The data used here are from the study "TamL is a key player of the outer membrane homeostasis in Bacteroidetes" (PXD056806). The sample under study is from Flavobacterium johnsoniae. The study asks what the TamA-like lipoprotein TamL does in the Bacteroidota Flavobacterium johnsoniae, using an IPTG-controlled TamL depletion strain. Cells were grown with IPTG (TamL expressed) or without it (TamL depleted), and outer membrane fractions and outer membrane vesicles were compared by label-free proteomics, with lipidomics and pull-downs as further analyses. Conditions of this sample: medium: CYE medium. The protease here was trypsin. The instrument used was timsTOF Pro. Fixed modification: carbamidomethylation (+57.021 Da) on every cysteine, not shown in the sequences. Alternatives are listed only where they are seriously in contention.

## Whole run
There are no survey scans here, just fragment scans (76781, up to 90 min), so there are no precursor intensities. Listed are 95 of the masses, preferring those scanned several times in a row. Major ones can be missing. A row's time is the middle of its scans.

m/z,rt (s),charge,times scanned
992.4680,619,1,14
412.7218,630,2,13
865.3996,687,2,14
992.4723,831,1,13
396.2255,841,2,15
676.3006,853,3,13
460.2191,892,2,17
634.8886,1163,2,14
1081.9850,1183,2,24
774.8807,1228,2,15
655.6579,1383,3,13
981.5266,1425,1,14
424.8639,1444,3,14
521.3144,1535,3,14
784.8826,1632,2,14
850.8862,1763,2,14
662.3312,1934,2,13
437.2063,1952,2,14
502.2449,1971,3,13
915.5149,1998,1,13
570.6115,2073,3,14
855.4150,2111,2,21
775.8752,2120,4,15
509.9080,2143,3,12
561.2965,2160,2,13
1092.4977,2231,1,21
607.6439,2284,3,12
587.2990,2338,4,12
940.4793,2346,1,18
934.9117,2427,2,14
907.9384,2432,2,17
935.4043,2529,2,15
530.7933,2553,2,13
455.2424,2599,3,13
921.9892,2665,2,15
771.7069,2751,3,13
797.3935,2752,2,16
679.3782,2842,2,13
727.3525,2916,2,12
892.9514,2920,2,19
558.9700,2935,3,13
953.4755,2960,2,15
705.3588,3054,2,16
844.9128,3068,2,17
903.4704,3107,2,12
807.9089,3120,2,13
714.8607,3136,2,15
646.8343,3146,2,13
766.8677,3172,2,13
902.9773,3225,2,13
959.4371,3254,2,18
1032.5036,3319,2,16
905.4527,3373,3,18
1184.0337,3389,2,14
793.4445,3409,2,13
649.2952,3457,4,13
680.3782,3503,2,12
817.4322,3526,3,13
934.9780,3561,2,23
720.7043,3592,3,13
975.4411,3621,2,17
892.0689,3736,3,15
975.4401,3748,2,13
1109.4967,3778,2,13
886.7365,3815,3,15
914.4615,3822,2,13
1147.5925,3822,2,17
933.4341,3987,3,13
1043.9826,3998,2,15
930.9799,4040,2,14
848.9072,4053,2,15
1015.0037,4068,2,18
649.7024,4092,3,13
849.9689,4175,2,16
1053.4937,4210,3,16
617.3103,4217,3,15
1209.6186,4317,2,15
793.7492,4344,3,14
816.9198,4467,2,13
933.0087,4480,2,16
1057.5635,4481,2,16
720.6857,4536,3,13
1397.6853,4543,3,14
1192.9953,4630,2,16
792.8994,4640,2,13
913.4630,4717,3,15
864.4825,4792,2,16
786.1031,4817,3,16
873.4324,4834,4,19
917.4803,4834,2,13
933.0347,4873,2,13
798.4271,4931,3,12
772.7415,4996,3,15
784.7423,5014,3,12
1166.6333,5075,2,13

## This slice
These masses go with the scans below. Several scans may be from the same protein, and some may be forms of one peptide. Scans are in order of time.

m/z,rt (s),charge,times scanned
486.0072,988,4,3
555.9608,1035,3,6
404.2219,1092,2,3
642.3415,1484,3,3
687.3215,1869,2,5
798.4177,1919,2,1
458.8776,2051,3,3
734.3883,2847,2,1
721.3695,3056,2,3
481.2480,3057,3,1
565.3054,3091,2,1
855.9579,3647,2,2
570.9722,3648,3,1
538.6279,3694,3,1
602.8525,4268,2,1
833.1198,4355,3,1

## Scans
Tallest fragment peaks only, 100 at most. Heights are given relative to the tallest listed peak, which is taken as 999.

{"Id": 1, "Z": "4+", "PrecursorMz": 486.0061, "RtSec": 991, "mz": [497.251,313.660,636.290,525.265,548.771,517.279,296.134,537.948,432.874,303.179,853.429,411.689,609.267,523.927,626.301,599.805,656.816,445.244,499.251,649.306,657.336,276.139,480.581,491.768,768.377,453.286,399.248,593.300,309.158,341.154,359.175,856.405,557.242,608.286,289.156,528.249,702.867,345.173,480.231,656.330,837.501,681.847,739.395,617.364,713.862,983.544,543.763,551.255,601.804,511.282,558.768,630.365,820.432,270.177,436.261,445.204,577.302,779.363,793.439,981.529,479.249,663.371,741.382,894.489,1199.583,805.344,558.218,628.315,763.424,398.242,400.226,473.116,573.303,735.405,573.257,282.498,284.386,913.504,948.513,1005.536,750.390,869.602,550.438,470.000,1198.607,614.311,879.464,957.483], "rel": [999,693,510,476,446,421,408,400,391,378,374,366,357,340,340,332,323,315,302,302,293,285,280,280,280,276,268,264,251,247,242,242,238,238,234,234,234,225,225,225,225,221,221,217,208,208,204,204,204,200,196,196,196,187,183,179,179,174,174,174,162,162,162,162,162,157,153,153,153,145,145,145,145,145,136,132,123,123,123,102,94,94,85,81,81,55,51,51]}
Sequence: M(+15.99)KIQINTDKNIEGHQR (prob. 99%)
Source protein: Ribosomal subunit interface protein (SAMN05444388_101605, A0A1M5GXE8)
Identified fragments: 276.139 b2; 303.179 y2; 313.660 y5^2; 453.286 b4-CH4SO; 479.249 y4-H2O; 480.231 y4-NH3; 497.251 y4; 517.279 b4; 548.771 y9^2; 593.300 b10-NH3^2; 601.804 b10^2; 608.286 y5-H2O; 609.267 y5-NH3; 626.301 y5; 630.365 b5; 656.330 y11^2; 713.862 b12-H2O^2; 739.395 y6; 768.377 y13-NH3^2; 853.429 y7; 981.529 y8

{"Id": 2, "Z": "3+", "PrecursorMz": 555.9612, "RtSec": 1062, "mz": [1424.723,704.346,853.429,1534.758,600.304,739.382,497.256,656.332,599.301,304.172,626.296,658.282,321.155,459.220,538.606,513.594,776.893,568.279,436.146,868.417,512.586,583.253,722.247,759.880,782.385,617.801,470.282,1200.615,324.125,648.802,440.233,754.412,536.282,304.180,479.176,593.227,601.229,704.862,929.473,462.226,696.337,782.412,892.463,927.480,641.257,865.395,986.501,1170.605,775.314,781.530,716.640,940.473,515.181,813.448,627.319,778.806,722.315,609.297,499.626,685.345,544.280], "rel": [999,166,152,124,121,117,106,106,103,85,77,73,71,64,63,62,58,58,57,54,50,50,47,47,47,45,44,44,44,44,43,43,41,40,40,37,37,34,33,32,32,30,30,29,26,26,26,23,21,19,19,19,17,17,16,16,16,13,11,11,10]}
Compared with scan 1, this peptide measures about 275.13 Da lighter. Shared peaks include scan 1's y4, y5, y6, y7 and y11^2.
Sequence: IQINTDKNIEGHQR (prob. 99%)
Source protein: Ribosomal subunit interface protein (SAMN05444388_101605, A0A1M5GXE8)
Identified fragments: 440.233 y3; 459.220 internal NTDK; 497.256 y4; 599.301 y10^2; 626.296 y5; 656.332 y11^2; 685.345 b6; 704.346 y12-NH3^2; 739.382 y6; 776.893 y13^2; 813.448 b7; 853.429 y7; 927.480 b8; 1424.723 y12; 1534.758 y13-H2O

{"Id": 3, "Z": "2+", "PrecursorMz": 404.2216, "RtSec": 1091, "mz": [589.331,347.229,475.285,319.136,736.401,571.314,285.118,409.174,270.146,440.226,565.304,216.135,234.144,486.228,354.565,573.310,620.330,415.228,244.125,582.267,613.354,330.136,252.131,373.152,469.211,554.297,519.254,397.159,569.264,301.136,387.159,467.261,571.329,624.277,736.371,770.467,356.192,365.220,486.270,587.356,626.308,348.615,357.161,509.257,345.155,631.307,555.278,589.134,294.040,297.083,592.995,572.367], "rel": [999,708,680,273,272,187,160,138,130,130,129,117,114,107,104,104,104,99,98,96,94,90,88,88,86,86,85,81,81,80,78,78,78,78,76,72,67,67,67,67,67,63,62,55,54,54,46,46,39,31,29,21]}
Sequence: AFNGALSK (prob. 99%)
Source protein: Ribosomal subunit interface protein (SAMN05444388_101605, A0A1M5GXE8)
Identified fragments: 216.135 y2-H2O; 234.144 y2; 347.229 y3; 356.192 internal NGAL; 373.152 b4-NH3; 475.285 y5; 571.314 y6-H2O; 589.331 y6; 736.401 y7

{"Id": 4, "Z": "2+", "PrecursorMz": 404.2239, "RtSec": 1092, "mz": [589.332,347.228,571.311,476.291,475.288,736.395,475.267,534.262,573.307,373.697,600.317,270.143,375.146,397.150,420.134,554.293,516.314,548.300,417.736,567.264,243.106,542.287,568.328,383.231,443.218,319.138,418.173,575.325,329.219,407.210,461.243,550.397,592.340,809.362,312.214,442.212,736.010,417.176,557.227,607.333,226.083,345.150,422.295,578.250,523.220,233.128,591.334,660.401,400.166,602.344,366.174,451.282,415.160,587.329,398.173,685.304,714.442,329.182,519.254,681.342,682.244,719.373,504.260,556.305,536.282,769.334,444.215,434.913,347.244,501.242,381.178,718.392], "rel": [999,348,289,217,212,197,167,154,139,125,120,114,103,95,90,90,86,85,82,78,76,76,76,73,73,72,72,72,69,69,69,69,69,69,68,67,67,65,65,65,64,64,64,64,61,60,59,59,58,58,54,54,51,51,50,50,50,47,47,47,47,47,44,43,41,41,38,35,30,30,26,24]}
Same precursor as scan 3 and at about the same time. The peaks in common include that scan's y3, y5, y6 and y7.
Sequence: AFNGALSK (prob. 95%)
Source protein: Ribosomal subunit interface protein (SAMN05444388_101605, A0A1M5GXE8)
Identified fragments: 243.106 internal NGA; 319.138 internal FNG; 329.182 internal GALS; 329.219 y3-H2O; 347.228 y3; 475.288 y5; 571.311 y6-H2O; 589.332 y6; 718.392 y7-H2O; 719.373 y7-NH3; 736.395 y7

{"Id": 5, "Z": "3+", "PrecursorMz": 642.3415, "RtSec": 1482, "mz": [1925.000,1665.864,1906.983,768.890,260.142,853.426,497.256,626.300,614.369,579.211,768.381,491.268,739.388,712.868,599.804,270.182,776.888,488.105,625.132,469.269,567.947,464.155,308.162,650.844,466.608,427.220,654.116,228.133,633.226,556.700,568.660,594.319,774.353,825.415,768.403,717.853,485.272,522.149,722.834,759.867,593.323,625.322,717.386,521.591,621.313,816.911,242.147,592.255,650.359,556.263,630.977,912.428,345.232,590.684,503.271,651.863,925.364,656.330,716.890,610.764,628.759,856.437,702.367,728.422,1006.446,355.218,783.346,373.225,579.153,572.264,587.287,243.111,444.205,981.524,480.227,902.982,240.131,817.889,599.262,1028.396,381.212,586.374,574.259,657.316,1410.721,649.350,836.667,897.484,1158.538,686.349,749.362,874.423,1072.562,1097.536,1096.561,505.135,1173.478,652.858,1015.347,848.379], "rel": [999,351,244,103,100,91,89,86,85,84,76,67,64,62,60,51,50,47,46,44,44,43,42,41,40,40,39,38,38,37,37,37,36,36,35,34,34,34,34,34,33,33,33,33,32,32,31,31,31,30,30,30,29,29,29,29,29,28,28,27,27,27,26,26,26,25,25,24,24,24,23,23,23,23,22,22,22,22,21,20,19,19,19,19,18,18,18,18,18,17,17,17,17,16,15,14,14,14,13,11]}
Relative to scan 1, this peptide measures about 15.99 Da lighter. Recurring here: that scan's y4, y5, y6, y7, y8 and y11^2. Shifted by that mass: that scan's b2 to 260.142, b5 to 614.369.
Sequence: MKIQINTDKNIEGHQR (prob. 99%)
Source protein: Ribosomal subunit interface protein (SAMN05444388_101605, A0A1M5GXE8)
Identified fragments: 243.111 b2-NH3; 260.142 b2; 345.232 a3; 355.218 b3-H2O; 373.225 b3; 427.220 y7^2; 480.227 y4-NH3; 485.272 internal KNIE; 491.268 y8^2; 497.256 y4; 586.374 a5; 614.369 b5; 626.300 y5; 650.359 b11^2; 656.330 y11^2; 712.868 y12^2; 728.422 b6; 739.388 y6; 768.381 y13-NH3^2; 768.890 y13-NH3^2+i; 776.888 y13^2; 853.426 y7; 897.484 y15^2; 981.524 y8; 1072.562 b9; 1096.561 y9; 1410.721 b12-H2O; 1665.864 y14; 1925.000 precursor

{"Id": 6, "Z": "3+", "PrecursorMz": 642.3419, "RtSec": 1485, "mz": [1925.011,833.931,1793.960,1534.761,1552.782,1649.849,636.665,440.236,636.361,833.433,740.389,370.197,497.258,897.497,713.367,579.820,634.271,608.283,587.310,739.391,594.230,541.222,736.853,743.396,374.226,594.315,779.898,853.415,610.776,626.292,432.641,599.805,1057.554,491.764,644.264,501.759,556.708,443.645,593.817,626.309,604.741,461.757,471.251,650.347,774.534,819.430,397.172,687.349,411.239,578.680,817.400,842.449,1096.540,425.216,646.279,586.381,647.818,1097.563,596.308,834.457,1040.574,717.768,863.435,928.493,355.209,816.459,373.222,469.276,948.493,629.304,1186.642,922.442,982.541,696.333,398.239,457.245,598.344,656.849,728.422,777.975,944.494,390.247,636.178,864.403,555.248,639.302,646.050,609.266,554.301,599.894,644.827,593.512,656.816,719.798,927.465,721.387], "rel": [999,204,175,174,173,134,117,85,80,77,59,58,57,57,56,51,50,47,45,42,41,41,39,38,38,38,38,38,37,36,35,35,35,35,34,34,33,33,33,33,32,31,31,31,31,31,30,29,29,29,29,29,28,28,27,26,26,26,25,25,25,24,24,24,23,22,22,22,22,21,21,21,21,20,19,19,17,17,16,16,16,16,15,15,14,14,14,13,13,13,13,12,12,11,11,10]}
Same precursor as scan 5 and at about the same time. The peaks in common include that scan's b6, b11^2, y4, y5, y6, y7, y9 and y15^2.
Sequence: MKIQINTDKNIEGHQR (prob. 99%)
Source protein: Ribosomal subunit interface protein (SAMN05444388_101605, A0A1M5GXE8)
Identified fragments: 355.209 b3-H2O; 370.197 y6^2; 373.222 b3; 440.236 y3; 469.276 internal IQIN; 497.258 y4; 593.817 b10^2; 594.315 b10^2+i; 608.283 y5-H2O; 609.266 y5-NH3; 626.292 y5; 636.665 precursor-NH3^3; 647.818 y11-NH3^2; 650.347 b11^2; 721.387 y6-H2O; 728.422 b6; 739.391 y6; 743.396 b13^2; 833.433 y14^2; 853.415 y7; 897.497 y15^2; 927.465 b8-NH3; 944.494 b8; 1096.540 y9; 1186.642 b10; 1534.761 y13-H2O; 1552.782 y13; 1793.960 y15; 1925.011 precursor

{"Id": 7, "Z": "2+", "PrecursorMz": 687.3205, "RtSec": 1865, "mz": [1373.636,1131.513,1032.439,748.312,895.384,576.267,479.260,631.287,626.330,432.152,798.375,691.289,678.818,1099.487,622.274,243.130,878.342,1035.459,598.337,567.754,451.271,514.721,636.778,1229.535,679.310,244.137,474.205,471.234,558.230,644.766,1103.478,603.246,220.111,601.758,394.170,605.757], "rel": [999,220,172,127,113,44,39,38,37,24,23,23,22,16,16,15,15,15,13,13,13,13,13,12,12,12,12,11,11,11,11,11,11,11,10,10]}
Sequence: IEVHFGDENGEK (prob. 99%)
Source protein: Ribosomal subunit interface protein (SAMN05444388_101605, A0A1M5GXE8)
Identified fragments: 243.130 b2; 479.260 b4; 576.267 y5; 598.337 a5; 605.757 b11-NH3^2; 622.274 y11-NH3^2; 626.330 b5; 678.818 precursor-NH3^2; 691.289 y6; 748.312 y7; 798.375 b7; 878.342 y8-NH3; 895.384 y8; 1032.439 y9; 1131.513 y10; 1373.636 precursor

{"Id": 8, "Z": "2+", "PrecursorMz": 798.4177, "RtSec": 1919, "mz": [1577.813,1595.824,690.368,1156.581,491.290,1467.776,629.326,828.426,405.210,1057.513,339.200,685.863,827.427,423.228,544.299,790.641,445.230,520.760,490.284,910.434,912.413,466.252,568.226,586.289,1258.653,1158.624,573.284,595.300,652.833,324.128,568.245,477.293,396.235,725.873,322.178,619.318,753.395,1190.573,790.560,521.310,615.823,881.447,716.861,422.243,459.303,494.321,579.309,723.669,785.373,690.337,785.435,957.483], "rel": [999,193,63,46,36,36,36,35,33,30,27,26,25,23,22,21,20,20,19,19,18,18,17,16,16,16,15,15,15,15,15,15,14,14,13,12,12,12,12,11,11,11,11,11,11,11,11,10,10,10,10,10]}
Sequence: QPITVTEHAETLEK (prob. 99%)
Source protein: Ribosomal subunit interface protein (SAMN05444388_101605, A0A1M5GXE8)
Identified fragments: 322.178 b3-NH3; 339.200 b3; 405.210 y7-H2O^2; 422.243 b4-H2O; 423.228 b4-NH3; 445.230 b8-NH3^2; 490.284 y4; 521.310 b5-H2O; 595.300 b11-H2O^2; 619.318 y5; 629.326 y11^2; 685.863 y12^2; 690.368 y6; 716.861 b13-NH3^2; 725.873 y13-NH3^2; 827.427 y7; 1057.513 y9; 1156.581 y10; 1190.573 b11-NH3; 1467.776 y13; 1595.824 precursor

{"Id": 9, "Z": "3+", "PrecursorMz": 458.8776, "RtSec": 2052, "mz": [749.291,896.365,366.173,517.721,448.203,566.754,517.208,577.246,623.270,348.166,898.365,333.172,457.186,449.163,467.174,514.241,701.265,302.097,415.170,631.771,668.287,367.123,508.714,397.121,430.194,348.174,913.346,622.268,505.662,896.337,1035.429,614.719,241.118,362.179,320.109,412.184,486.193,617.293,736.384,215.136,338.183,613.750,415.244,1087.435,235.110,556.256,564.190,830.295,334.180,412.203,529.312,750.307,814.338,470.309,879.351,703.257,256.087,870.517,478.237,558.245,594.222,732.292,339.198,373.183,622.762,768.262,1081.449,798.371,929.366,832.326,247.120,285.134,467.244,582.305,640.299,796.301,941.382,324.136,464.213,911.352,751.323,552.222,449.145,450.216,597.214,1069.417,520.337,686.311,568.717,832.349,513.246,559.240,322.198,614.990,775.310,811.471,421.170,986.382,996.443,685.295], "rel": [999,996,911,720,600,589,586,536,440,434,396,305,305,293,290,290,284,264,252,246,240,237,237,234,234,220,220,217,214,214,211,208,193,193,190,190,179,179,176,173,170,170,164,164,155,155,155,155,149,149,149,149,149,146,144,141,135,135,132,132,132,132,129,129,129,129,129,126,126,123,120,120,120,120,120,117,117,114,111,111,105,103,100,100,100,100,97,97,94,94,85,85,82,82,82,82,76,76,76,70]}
Against scan 7, the neutral mass is about 0.98 Da heavier. Recurring here: that scan's b7. Moved by the same mass: scan 7's y5 to 577.246, y7 to 749.291, y8 to 896.365.
Sequence: IEVHFGDEN(+0.98)GEK (prob. 99%)
Source protein: Ribosomal subunit interface protein (SAMN05444388_101605, A0A1M5GXE8)
Identified fragments: 215.136 a2; 302.097 internal GDE; 333.172 y3; 348.166 internal EVH-H2O; 366.173 internal EVH; 430.194 y4-H2O; 448.203 y4; 449.163 internal FGDE; 457.186 internal HFGD; 464.213 b8^2; 513.246 internal EVHF; 517.208 y9^2; 558.245 y10-NH3^2; 559.240 y5-H2O; 566.754 y10^2; 577.246 y5; 622.268 y11-H2O^2; 622.762 y11-NH3^2; 749.291 y7; 798.371 b7; 879.351 y8-NH3; 896.365 y8; 1081.449 b10-H2O

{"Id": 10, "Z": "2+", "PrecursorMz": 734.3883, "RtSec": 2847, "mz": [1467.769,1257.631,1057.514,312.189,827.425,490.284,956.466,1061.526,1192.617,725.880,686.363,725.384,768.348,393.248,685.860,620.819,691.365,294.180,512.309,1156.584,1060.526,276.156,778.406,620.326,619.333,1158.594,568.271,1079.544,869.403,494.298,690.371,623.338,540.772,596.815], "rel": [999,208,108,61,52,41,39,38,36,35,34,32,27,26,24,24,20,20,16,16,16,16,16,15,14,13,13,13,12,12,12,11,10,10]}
Relative to scan 8, the neutral mass is about 128.06 Da lighter. The peaks in common include that scan's y4, y5, y6, y7, y9, y10 and y12^2.
Sequence: PITVTEHAETLEK (prob. 99%)
Source protein: Ribosomal subunit interface protein (SAMN05444388_101605, A0A1M5GXE8)
Identified fragments: 276.156 y2; 294.180 b3-H2O; 312.189 b3; 393.248 b4-H2O; 490.284 y4; 494.298 b5-H2O; 512.309 b5; 596.815 b11^2; 619.333 y5; 623.338 b6-H2O; 685.860 y12^2; 686.363 y12^2+i; 690.371 y6; 725.384 precursor-H2O^2; 725.880 precursor-NH3^2; 778.406 b7; 827.425 y7; 956.466 y8; 1057.514 y9; 1061.526 b10-H2O; 1079.544 b10; 1156.584 y10; 1192.617 b11; 1257.631 y11; 1467.769 precursor

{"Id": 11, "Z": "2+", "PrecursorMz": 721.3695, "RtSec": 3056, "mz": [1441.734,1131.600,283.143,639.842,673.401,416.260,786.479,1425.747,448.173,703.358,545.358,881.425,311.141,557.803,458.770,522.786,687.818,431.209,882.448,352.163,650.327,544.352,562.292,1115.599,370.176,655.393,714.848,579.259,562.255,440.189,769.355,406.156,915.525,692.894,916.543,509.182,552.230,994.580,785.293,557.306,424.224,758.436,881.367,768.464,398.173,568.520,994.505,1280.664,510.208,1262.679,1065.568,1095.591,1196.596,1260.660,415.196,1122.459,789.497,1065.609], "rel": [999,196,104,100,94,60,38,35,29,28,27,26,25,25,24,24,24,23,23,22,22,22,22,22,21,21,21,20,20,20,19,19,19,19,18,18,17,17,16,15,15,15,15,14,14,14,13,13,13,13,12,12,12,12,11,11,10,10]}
Sequence: YFSEELEKGLAR (prob. 99%)
Source protein: Ribosomal subunit interface protein (SAMN05444388_101605, A0A1M5GXE8)
Identified fragments: 283.143 a2; 311.141 b2; 370.176 a3; 398.173 b3; 416.260 y4; 522.786 y9^2; 544.352 y5; 557.306 y10-H2O^2; 639.842 y11^2; 655.393 y6-H2O; 673.401 y6; 768.464 y7-H2O; 769.355 b6; 786.479 y7; 915.525 y8; 1131.600 y10; 1196.596 b10; 1260.660 y11-H2O; 1441.734 precursor

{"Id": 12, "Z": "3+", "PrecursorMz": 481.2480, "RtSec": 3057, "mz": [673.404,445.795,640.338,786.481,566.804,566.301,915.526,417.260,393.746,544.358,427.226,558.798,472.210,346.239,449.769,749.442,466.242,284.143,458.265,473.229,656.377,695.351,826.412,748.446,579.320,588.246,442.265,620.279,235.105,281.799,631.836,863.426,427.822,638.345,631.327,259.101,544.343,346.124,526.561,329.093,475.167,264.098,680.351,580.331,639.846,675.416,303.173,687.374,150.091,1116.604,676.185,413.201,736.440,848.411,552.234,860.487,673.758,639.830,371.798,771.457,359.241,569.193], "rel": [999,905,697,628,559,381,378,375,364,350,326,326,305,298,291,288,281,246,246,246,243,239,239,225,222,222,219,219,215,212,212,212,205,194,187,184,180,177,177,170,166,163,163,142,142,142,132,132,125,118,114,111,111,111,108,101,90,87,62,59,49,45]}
The same neutral mass as scan 11, at another charge and at about the same time. Shared peaks include scan 11's y5, y6, y7, y8 and y11^2.
Sequence: YFSEELEKGLAR (prob. 99%)
Source protein: Ribosomal subunit interface protein (SAMN05444388_101605, A0A1M5GXE8)
Identified fragments: 346.124 internal SEE; 359.241 y3; 393.746 y7^2; 458.265 y8^2; 544.358 y5; 566.301 y10^2; 631.327 y11-NH3^2; 639.830 y11^2; 656.377 y6-NH3; 673.404 y6; 786.481 y7; 915.526 y8

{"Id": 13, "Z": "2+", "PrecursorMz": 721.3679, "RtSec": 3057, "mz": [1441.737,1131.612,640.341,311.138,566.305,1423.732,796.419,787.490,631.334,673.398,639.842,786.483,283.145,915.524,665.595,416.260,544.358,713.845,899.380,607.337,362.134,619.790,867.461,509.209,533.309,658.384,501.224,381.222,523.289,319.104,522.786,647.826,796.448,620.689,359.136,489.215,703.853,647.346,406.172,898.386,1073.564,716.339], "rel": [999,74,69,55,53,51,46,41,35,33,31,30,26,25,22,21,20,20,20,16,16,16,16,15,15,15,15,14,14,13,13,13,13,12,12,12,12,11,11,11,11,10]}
Same neutral mass as scan 12, at another charge and at about the same time. Recurring here: scan 12's y5, y6, y7, y8, y10^2 and y11^2.
Sequence: YFSEELEKGLAR (prob. 99%)
Source protein: Ribosomal subunit interface protein (SAMN05444388_101605, A0A1M5GXE8)
Identified fragments: 283.145 a2; 311.138 b2; 416.260 y4; 509.209 b4-H2O; 522.786 y9^2; 523.289 y9^2+i; 544.358 y5; 566.305 y10^2; 631.334 y11-NH3^2; 639.842 y11^2; 673.398 y6; 786.483 y7; 898.386 b7; 915.524 y8; 1131.612 y10; 1441.737 precursor

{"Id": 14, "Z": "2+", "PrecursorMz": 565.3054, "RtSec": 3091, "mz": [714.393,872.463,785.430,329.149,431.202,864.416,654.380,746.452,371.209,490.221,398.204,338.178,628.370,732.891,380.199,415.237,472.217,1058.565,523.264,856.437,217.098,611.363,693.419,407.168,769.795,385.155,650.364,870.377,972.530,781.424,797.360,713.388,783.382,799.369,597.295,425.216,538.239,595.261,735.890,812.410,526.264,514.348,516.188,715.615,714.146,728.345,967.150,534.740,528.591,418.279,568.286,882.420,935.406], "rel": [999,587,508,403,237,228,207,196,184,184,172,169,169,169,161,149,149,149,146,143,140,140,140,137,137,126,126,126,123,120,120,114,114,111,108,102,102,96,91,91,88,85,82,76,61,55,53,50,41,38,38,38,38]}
Sequence: ASVSAPWLGNK (prob. 90%)
Source protein: NADH:flavin oxidoreductase/NADH oxidase (Fjoh_1165, A5FKS1)
Identified fragments: 398.204 b5-H2O; 568.286 internal PWLGN; 714.393 y6; 785.430 y7; 872.463 y8; 1058.565 y10

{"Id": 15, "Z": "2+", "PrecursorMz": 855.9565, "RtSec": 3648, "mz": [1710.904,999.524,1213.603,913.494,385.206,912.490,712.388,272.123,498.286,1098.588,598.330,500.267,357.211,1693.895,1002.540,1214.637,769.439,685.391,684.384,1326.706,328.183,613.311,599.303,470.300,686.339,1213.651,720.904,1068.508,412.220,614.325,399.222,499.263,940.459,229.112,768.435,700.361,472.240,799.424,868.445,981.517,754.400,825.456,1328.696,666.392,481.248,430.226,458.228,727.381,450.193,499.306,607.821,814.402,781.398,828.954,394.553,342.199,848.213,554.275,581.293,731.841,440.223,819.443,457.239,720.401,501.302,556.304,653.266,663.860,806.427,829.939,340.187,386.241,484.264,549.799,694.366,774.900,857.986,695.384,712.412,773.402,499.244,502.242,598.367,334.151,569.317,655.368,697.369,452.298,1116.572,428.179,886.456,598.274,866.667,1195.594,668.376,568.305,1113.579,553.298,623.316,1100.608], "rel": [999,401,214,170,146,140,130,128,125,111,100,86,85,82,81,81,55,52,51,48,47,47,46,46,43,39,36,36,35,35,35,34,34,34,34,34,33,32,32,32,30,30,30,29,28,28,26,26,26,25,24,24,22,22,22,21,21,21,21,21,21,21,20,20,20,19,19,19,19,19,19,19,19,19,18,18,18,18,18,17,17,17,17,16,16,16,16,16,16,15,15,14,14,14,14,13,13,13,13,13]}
Sequence: GVDLIDVSSGGLVSHQK (prob. 99%)
Source protein: NADH:flavin oxidoreductase/NADH oxidase (Fjoh_1165, A5FKS1)
Identified fragments: 272.123 b3; 357.211 a4; 385.206 b4; 470.300 a5; 481.248 y4-H2O; 498.286 b5; 499.263 y4; 500.267 y10^2; 549.799 y11^2; 598.330 y5; 613.311 b6; 663.860 y13^2; 694.366 b7-H2O; 712.388 b7; 720.401 y14^2; 768.435 y7; 781.398 b8-H2O; 799.424 b8; 825.456 y8; 868.445 b9-H2O; 886.456 b9; 912.490 y9; 981.517 y10-H2O; 999.524 y10; 1098.588 y11; 1113.579 b12; 1195.594 y12-H2O; 1213.603 y12; 1326.706 y13; 1710.904 precursor

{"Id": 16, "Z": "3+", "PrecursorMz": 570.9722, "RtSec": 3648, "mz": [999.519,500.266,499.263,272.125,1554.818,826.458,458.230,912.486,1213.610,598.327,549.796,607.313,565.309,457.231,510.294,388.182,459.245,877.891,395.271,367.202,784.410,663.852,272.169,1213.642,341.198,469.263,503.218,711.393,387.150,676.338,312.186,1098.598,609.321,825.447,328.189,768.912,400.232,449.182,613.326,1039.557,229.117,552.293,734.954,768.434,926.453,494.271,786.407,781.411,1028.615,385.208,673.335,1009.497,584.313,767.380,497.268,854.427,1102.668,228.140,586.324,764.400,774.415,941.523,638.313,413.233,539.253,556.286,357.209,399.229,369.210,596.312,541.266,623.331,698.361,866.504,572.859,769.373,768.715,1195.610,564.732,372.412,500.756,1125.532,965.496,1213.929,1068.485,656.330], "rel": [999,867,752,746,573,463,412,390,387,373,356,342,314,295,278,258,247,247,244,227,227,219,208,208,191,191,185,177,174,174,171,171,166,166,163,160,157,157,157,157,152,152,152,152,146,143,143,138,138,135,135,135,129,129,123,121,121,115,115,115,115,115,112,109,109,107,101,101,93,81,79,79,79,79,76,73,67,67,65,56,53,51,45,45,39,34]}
Same neutral mass as scan 15, in a different charge state and at about the same time. Recurring here: that scan's y8, y9, y10, y10^2, y11, y11^2, y12 and y13^2.
Sequence: GVDLIDVSSGGLVSHQK (prob. 99%)
Source protein: NADH:flavin oxidoreductase/NADH oxidase (Fjoh_1165, A5FKS1)
Identified fragments: 229.117 internal DL; 272.125 b3; 328.189 internal VDL; 367.202 b4-H2O; 385.208 b4; 413.233 y8^2; 457.231 internal DLID; 499.263 y4; 500.266 y10^2; 549.796 y11^2; 598.327 y5; 607.313 y12^2; 613.326 b6; 663.852 y13^2; 711.393 y14-H2O^2; 768.434 y7; 768.912 y15-H2O^2; 781.411 b8-H2O; 825.447 y8; 912.486 y9; 999.519 y10; 1098.598 y11; 1195.610 y12-H2O; 1213.610 y12; 1554.818 y15

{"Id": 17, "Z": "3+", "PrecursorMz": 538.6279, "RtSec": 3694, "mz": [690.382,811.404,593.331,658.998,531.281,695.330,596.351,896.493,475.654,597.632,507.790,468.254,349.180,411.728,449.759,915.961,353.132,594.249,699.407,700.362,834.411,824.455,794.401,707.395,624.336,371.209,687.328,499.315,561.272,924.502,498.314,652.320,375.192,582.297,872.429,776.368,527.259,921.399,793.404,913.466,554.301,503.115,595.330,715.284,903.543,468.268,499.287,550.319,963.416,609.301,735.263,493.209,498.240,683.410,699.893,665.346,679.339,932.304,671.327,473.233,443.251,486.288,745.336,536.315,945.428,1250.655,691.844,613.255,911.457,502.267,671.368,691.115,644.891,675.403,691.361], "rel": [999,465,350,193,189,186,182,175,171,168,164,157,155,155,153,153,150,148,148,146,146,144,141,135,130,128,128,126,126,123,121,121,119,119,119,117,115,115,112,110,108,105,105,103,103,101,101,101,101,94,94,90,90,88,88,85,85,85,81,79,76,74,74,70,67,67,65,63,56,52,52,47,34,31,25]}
Sequence: ESLRNPNLPLDFAK (prob. 90%)
Source protein: NADH:flavin oxidoreductase/NADH oxidase (Fjoh_1165, A5FKS1)
Identified fragments: 349.180 b6^2; 468.254 b4-H2O; 502.267 b9-H2O^2; 507.790 y9^2; 582.297 b5-H2O; 593.331 y5; 679.339 b6-H2O; 690.382 y6; 699.407 y12^2; 793.404 b7-H2O; 811.404 b7; 896.493 a8; 924.502 b8

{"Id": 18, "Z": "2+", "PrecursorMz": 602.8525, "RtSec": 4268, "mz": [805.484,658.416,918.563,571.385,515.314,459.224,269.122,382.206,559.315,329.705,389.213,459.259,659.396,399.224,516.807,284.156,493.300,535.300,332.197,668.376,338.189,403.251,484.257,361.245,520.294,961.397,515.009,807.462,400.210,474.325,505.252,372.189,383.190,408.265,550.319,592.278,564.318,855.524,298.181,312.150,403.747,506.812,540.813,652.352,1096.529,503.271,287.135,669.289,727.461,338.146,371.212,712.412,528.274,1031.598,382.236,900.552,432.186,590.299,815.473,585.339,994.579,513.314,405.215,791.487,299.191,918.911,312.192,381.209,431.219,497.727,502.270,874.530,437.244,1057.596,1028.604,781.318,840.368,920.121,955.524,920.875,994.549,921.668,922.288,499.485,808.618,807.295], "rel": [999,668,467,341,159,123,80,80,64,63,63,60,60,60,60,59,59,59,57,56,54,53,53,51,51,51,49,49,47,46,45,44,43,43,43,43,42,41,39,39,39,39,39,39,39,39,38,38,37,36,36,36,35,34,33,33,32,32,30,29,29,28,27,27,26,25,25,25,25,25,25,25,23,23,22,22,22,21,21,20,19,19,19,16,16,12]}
Sequence: ASQLFSPLTLK (prob. 99%)
Source protein: NADH:flavin oxidoreductase/NADH oxidase (Fjoh_1165, A5FKS1)
Identified fragments: 269.122 b3-H2O; 287.135 b3; 312.192 internal PLT; 329.705 y6^2; 361.245 y3; 382.206 b4-H2O; 383.190 b4-NH3; 399.224 internal SPLT; 403.251 y7^2; 474.325 y4; 571.385 y5; 658.416 y6; 805.484 y7; 900.552 y8-H2O; 918.563 y8; 1028.604 y9-H2O

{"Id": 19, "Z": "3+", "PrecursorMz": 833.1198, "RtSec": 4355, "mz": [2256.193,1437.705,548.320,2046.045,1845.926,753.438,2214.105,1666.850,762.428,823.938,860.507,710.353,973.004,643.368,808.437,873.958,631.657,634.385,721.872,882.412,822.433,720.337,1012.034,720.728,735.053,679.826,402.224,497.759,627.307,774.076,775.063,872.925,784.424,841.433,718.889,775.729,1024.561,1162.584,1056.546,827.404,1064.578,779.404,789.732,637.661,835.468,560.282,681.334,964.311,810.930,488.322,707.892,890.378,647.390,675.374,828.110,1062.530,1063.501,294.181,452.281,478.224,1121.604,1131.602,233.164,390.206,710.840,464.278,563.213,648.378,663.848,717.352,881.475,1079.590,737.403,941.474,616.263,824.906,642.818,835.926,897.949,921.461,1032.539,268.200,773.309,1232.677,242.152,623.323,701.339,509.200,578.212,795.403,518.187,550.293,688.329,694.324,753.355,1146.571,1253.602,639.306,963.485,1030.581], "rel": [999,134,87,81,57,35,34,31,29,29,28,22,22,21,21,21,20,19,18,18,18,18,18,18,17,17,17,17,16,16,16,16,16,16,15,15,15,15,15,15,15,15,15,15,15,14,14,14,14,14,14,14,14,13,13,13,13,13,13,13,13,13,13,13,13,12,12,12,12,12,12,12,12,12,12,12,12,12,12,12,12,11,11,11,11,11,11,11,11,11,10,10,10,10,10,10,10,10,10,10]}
Sequence: LQPITVTEHAETLEKAFNGALSK (prob. 90%)
Source protein: Ribosomal subunit interface protein (SAMN05444388_101605, A0A1M5GXE8)
Identified fragments: 242.152 b2; 452.281 b4; 634.385 b6-H2O; 753.438 b7; 808.437 y15^2; 881.475 b16^2; 973.004 y18^2; 1012.034 b18^2; 1064.578 y10; 1845.926 y17; 2046.045 y19; 2256.193 y21

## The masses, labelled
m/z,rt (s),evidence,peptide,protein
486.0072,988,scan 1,M(+15.99)KIQINTDKNIEGHQR,Ribosomal subunit interface protein (A0A1M5GXE8)
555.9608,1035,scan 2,IQINTDKNIEGHQR,Ribosomal subunit interface protein (A0A1M5GXE8)
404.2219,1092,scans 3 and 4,AFNGALSK,Ribosomal subunit interface protein (A0A1M5GXE8)
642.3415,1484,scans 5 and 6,MKIQINTDKNIEGHQR,Ribosomal subunit interface protein (A0A1M5GXE8)
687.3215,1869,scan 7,IEVHFGDENGEK,Ribosomal subunit interface protein (A0A1M5GXE8)
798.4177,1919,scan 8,QPITVTEHAETLEK,Ribosomal subunit interface protein (A0A1M5GXE8)
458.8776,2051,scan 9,IEVHFGDEN(+0.98)GEK,Ribosomal subunit interface protein (A0A1M5GXE8)
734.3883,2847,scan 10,PITVTEHAETLEK,Ribosomal subunit interface protein (A0A1M5GXE8)
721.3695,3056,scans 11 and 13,YFSEELEKGLAR,Ribosomal subunit interface protein (A0A1M5GXE8)
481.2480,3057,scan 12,YFSEELEKGLAR,Ribosomal subunit interface protein (A0A1M5GXE8)
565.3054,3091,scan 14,ASVSAPWLGNK,NADH:flavin oxidoreductase/NADH oxidase (A5FKS1)
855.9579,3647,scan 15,GVDLIDVSSGGLVSHQK,NADH:flavin oxidoreductase/NADH oxidase (A5FKS1)
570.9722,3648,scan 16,GVDLIDVSSGGLVSHQK,NADH:flavin oxidoreductase/NADH oxidase (A5FKS1)
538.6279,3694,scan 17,ESLRNPNLPLDFAK,NADH:flavin oxidoreductase/NADH oxidase (A5FKS1)
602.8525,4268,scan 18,ASQLFSPLTLK,NADH:flavin oxidoreductase/NADH oxidase (A5FKS1)
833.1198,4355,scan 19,LQPITVTEHAETLEKAFNGALSK,Ribosomal subunit interface protein (A0A1M5GXE8)

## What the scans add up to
- Scans 1, 2, 3, 4, 5, 6, 7, 8, 9, 10, 11, 12, 13 and 19: 8 peptides of Ribosomal subunit interface protein (SAMN05444388_101605, A0A1M5GXE8). These scans cover residues 1-16, 20-31, 39-50 and 67-89 of its 104 residues.
- Scans 14, 15, 16, 17 and 18: 4 peptides of NADH:flavin oxidoreductase/NADH oxidase (Fjoh_1165, A5FKS1). These scans cover residues 2-12, 108-118, 258-274 and 326-339 of its 356 residues.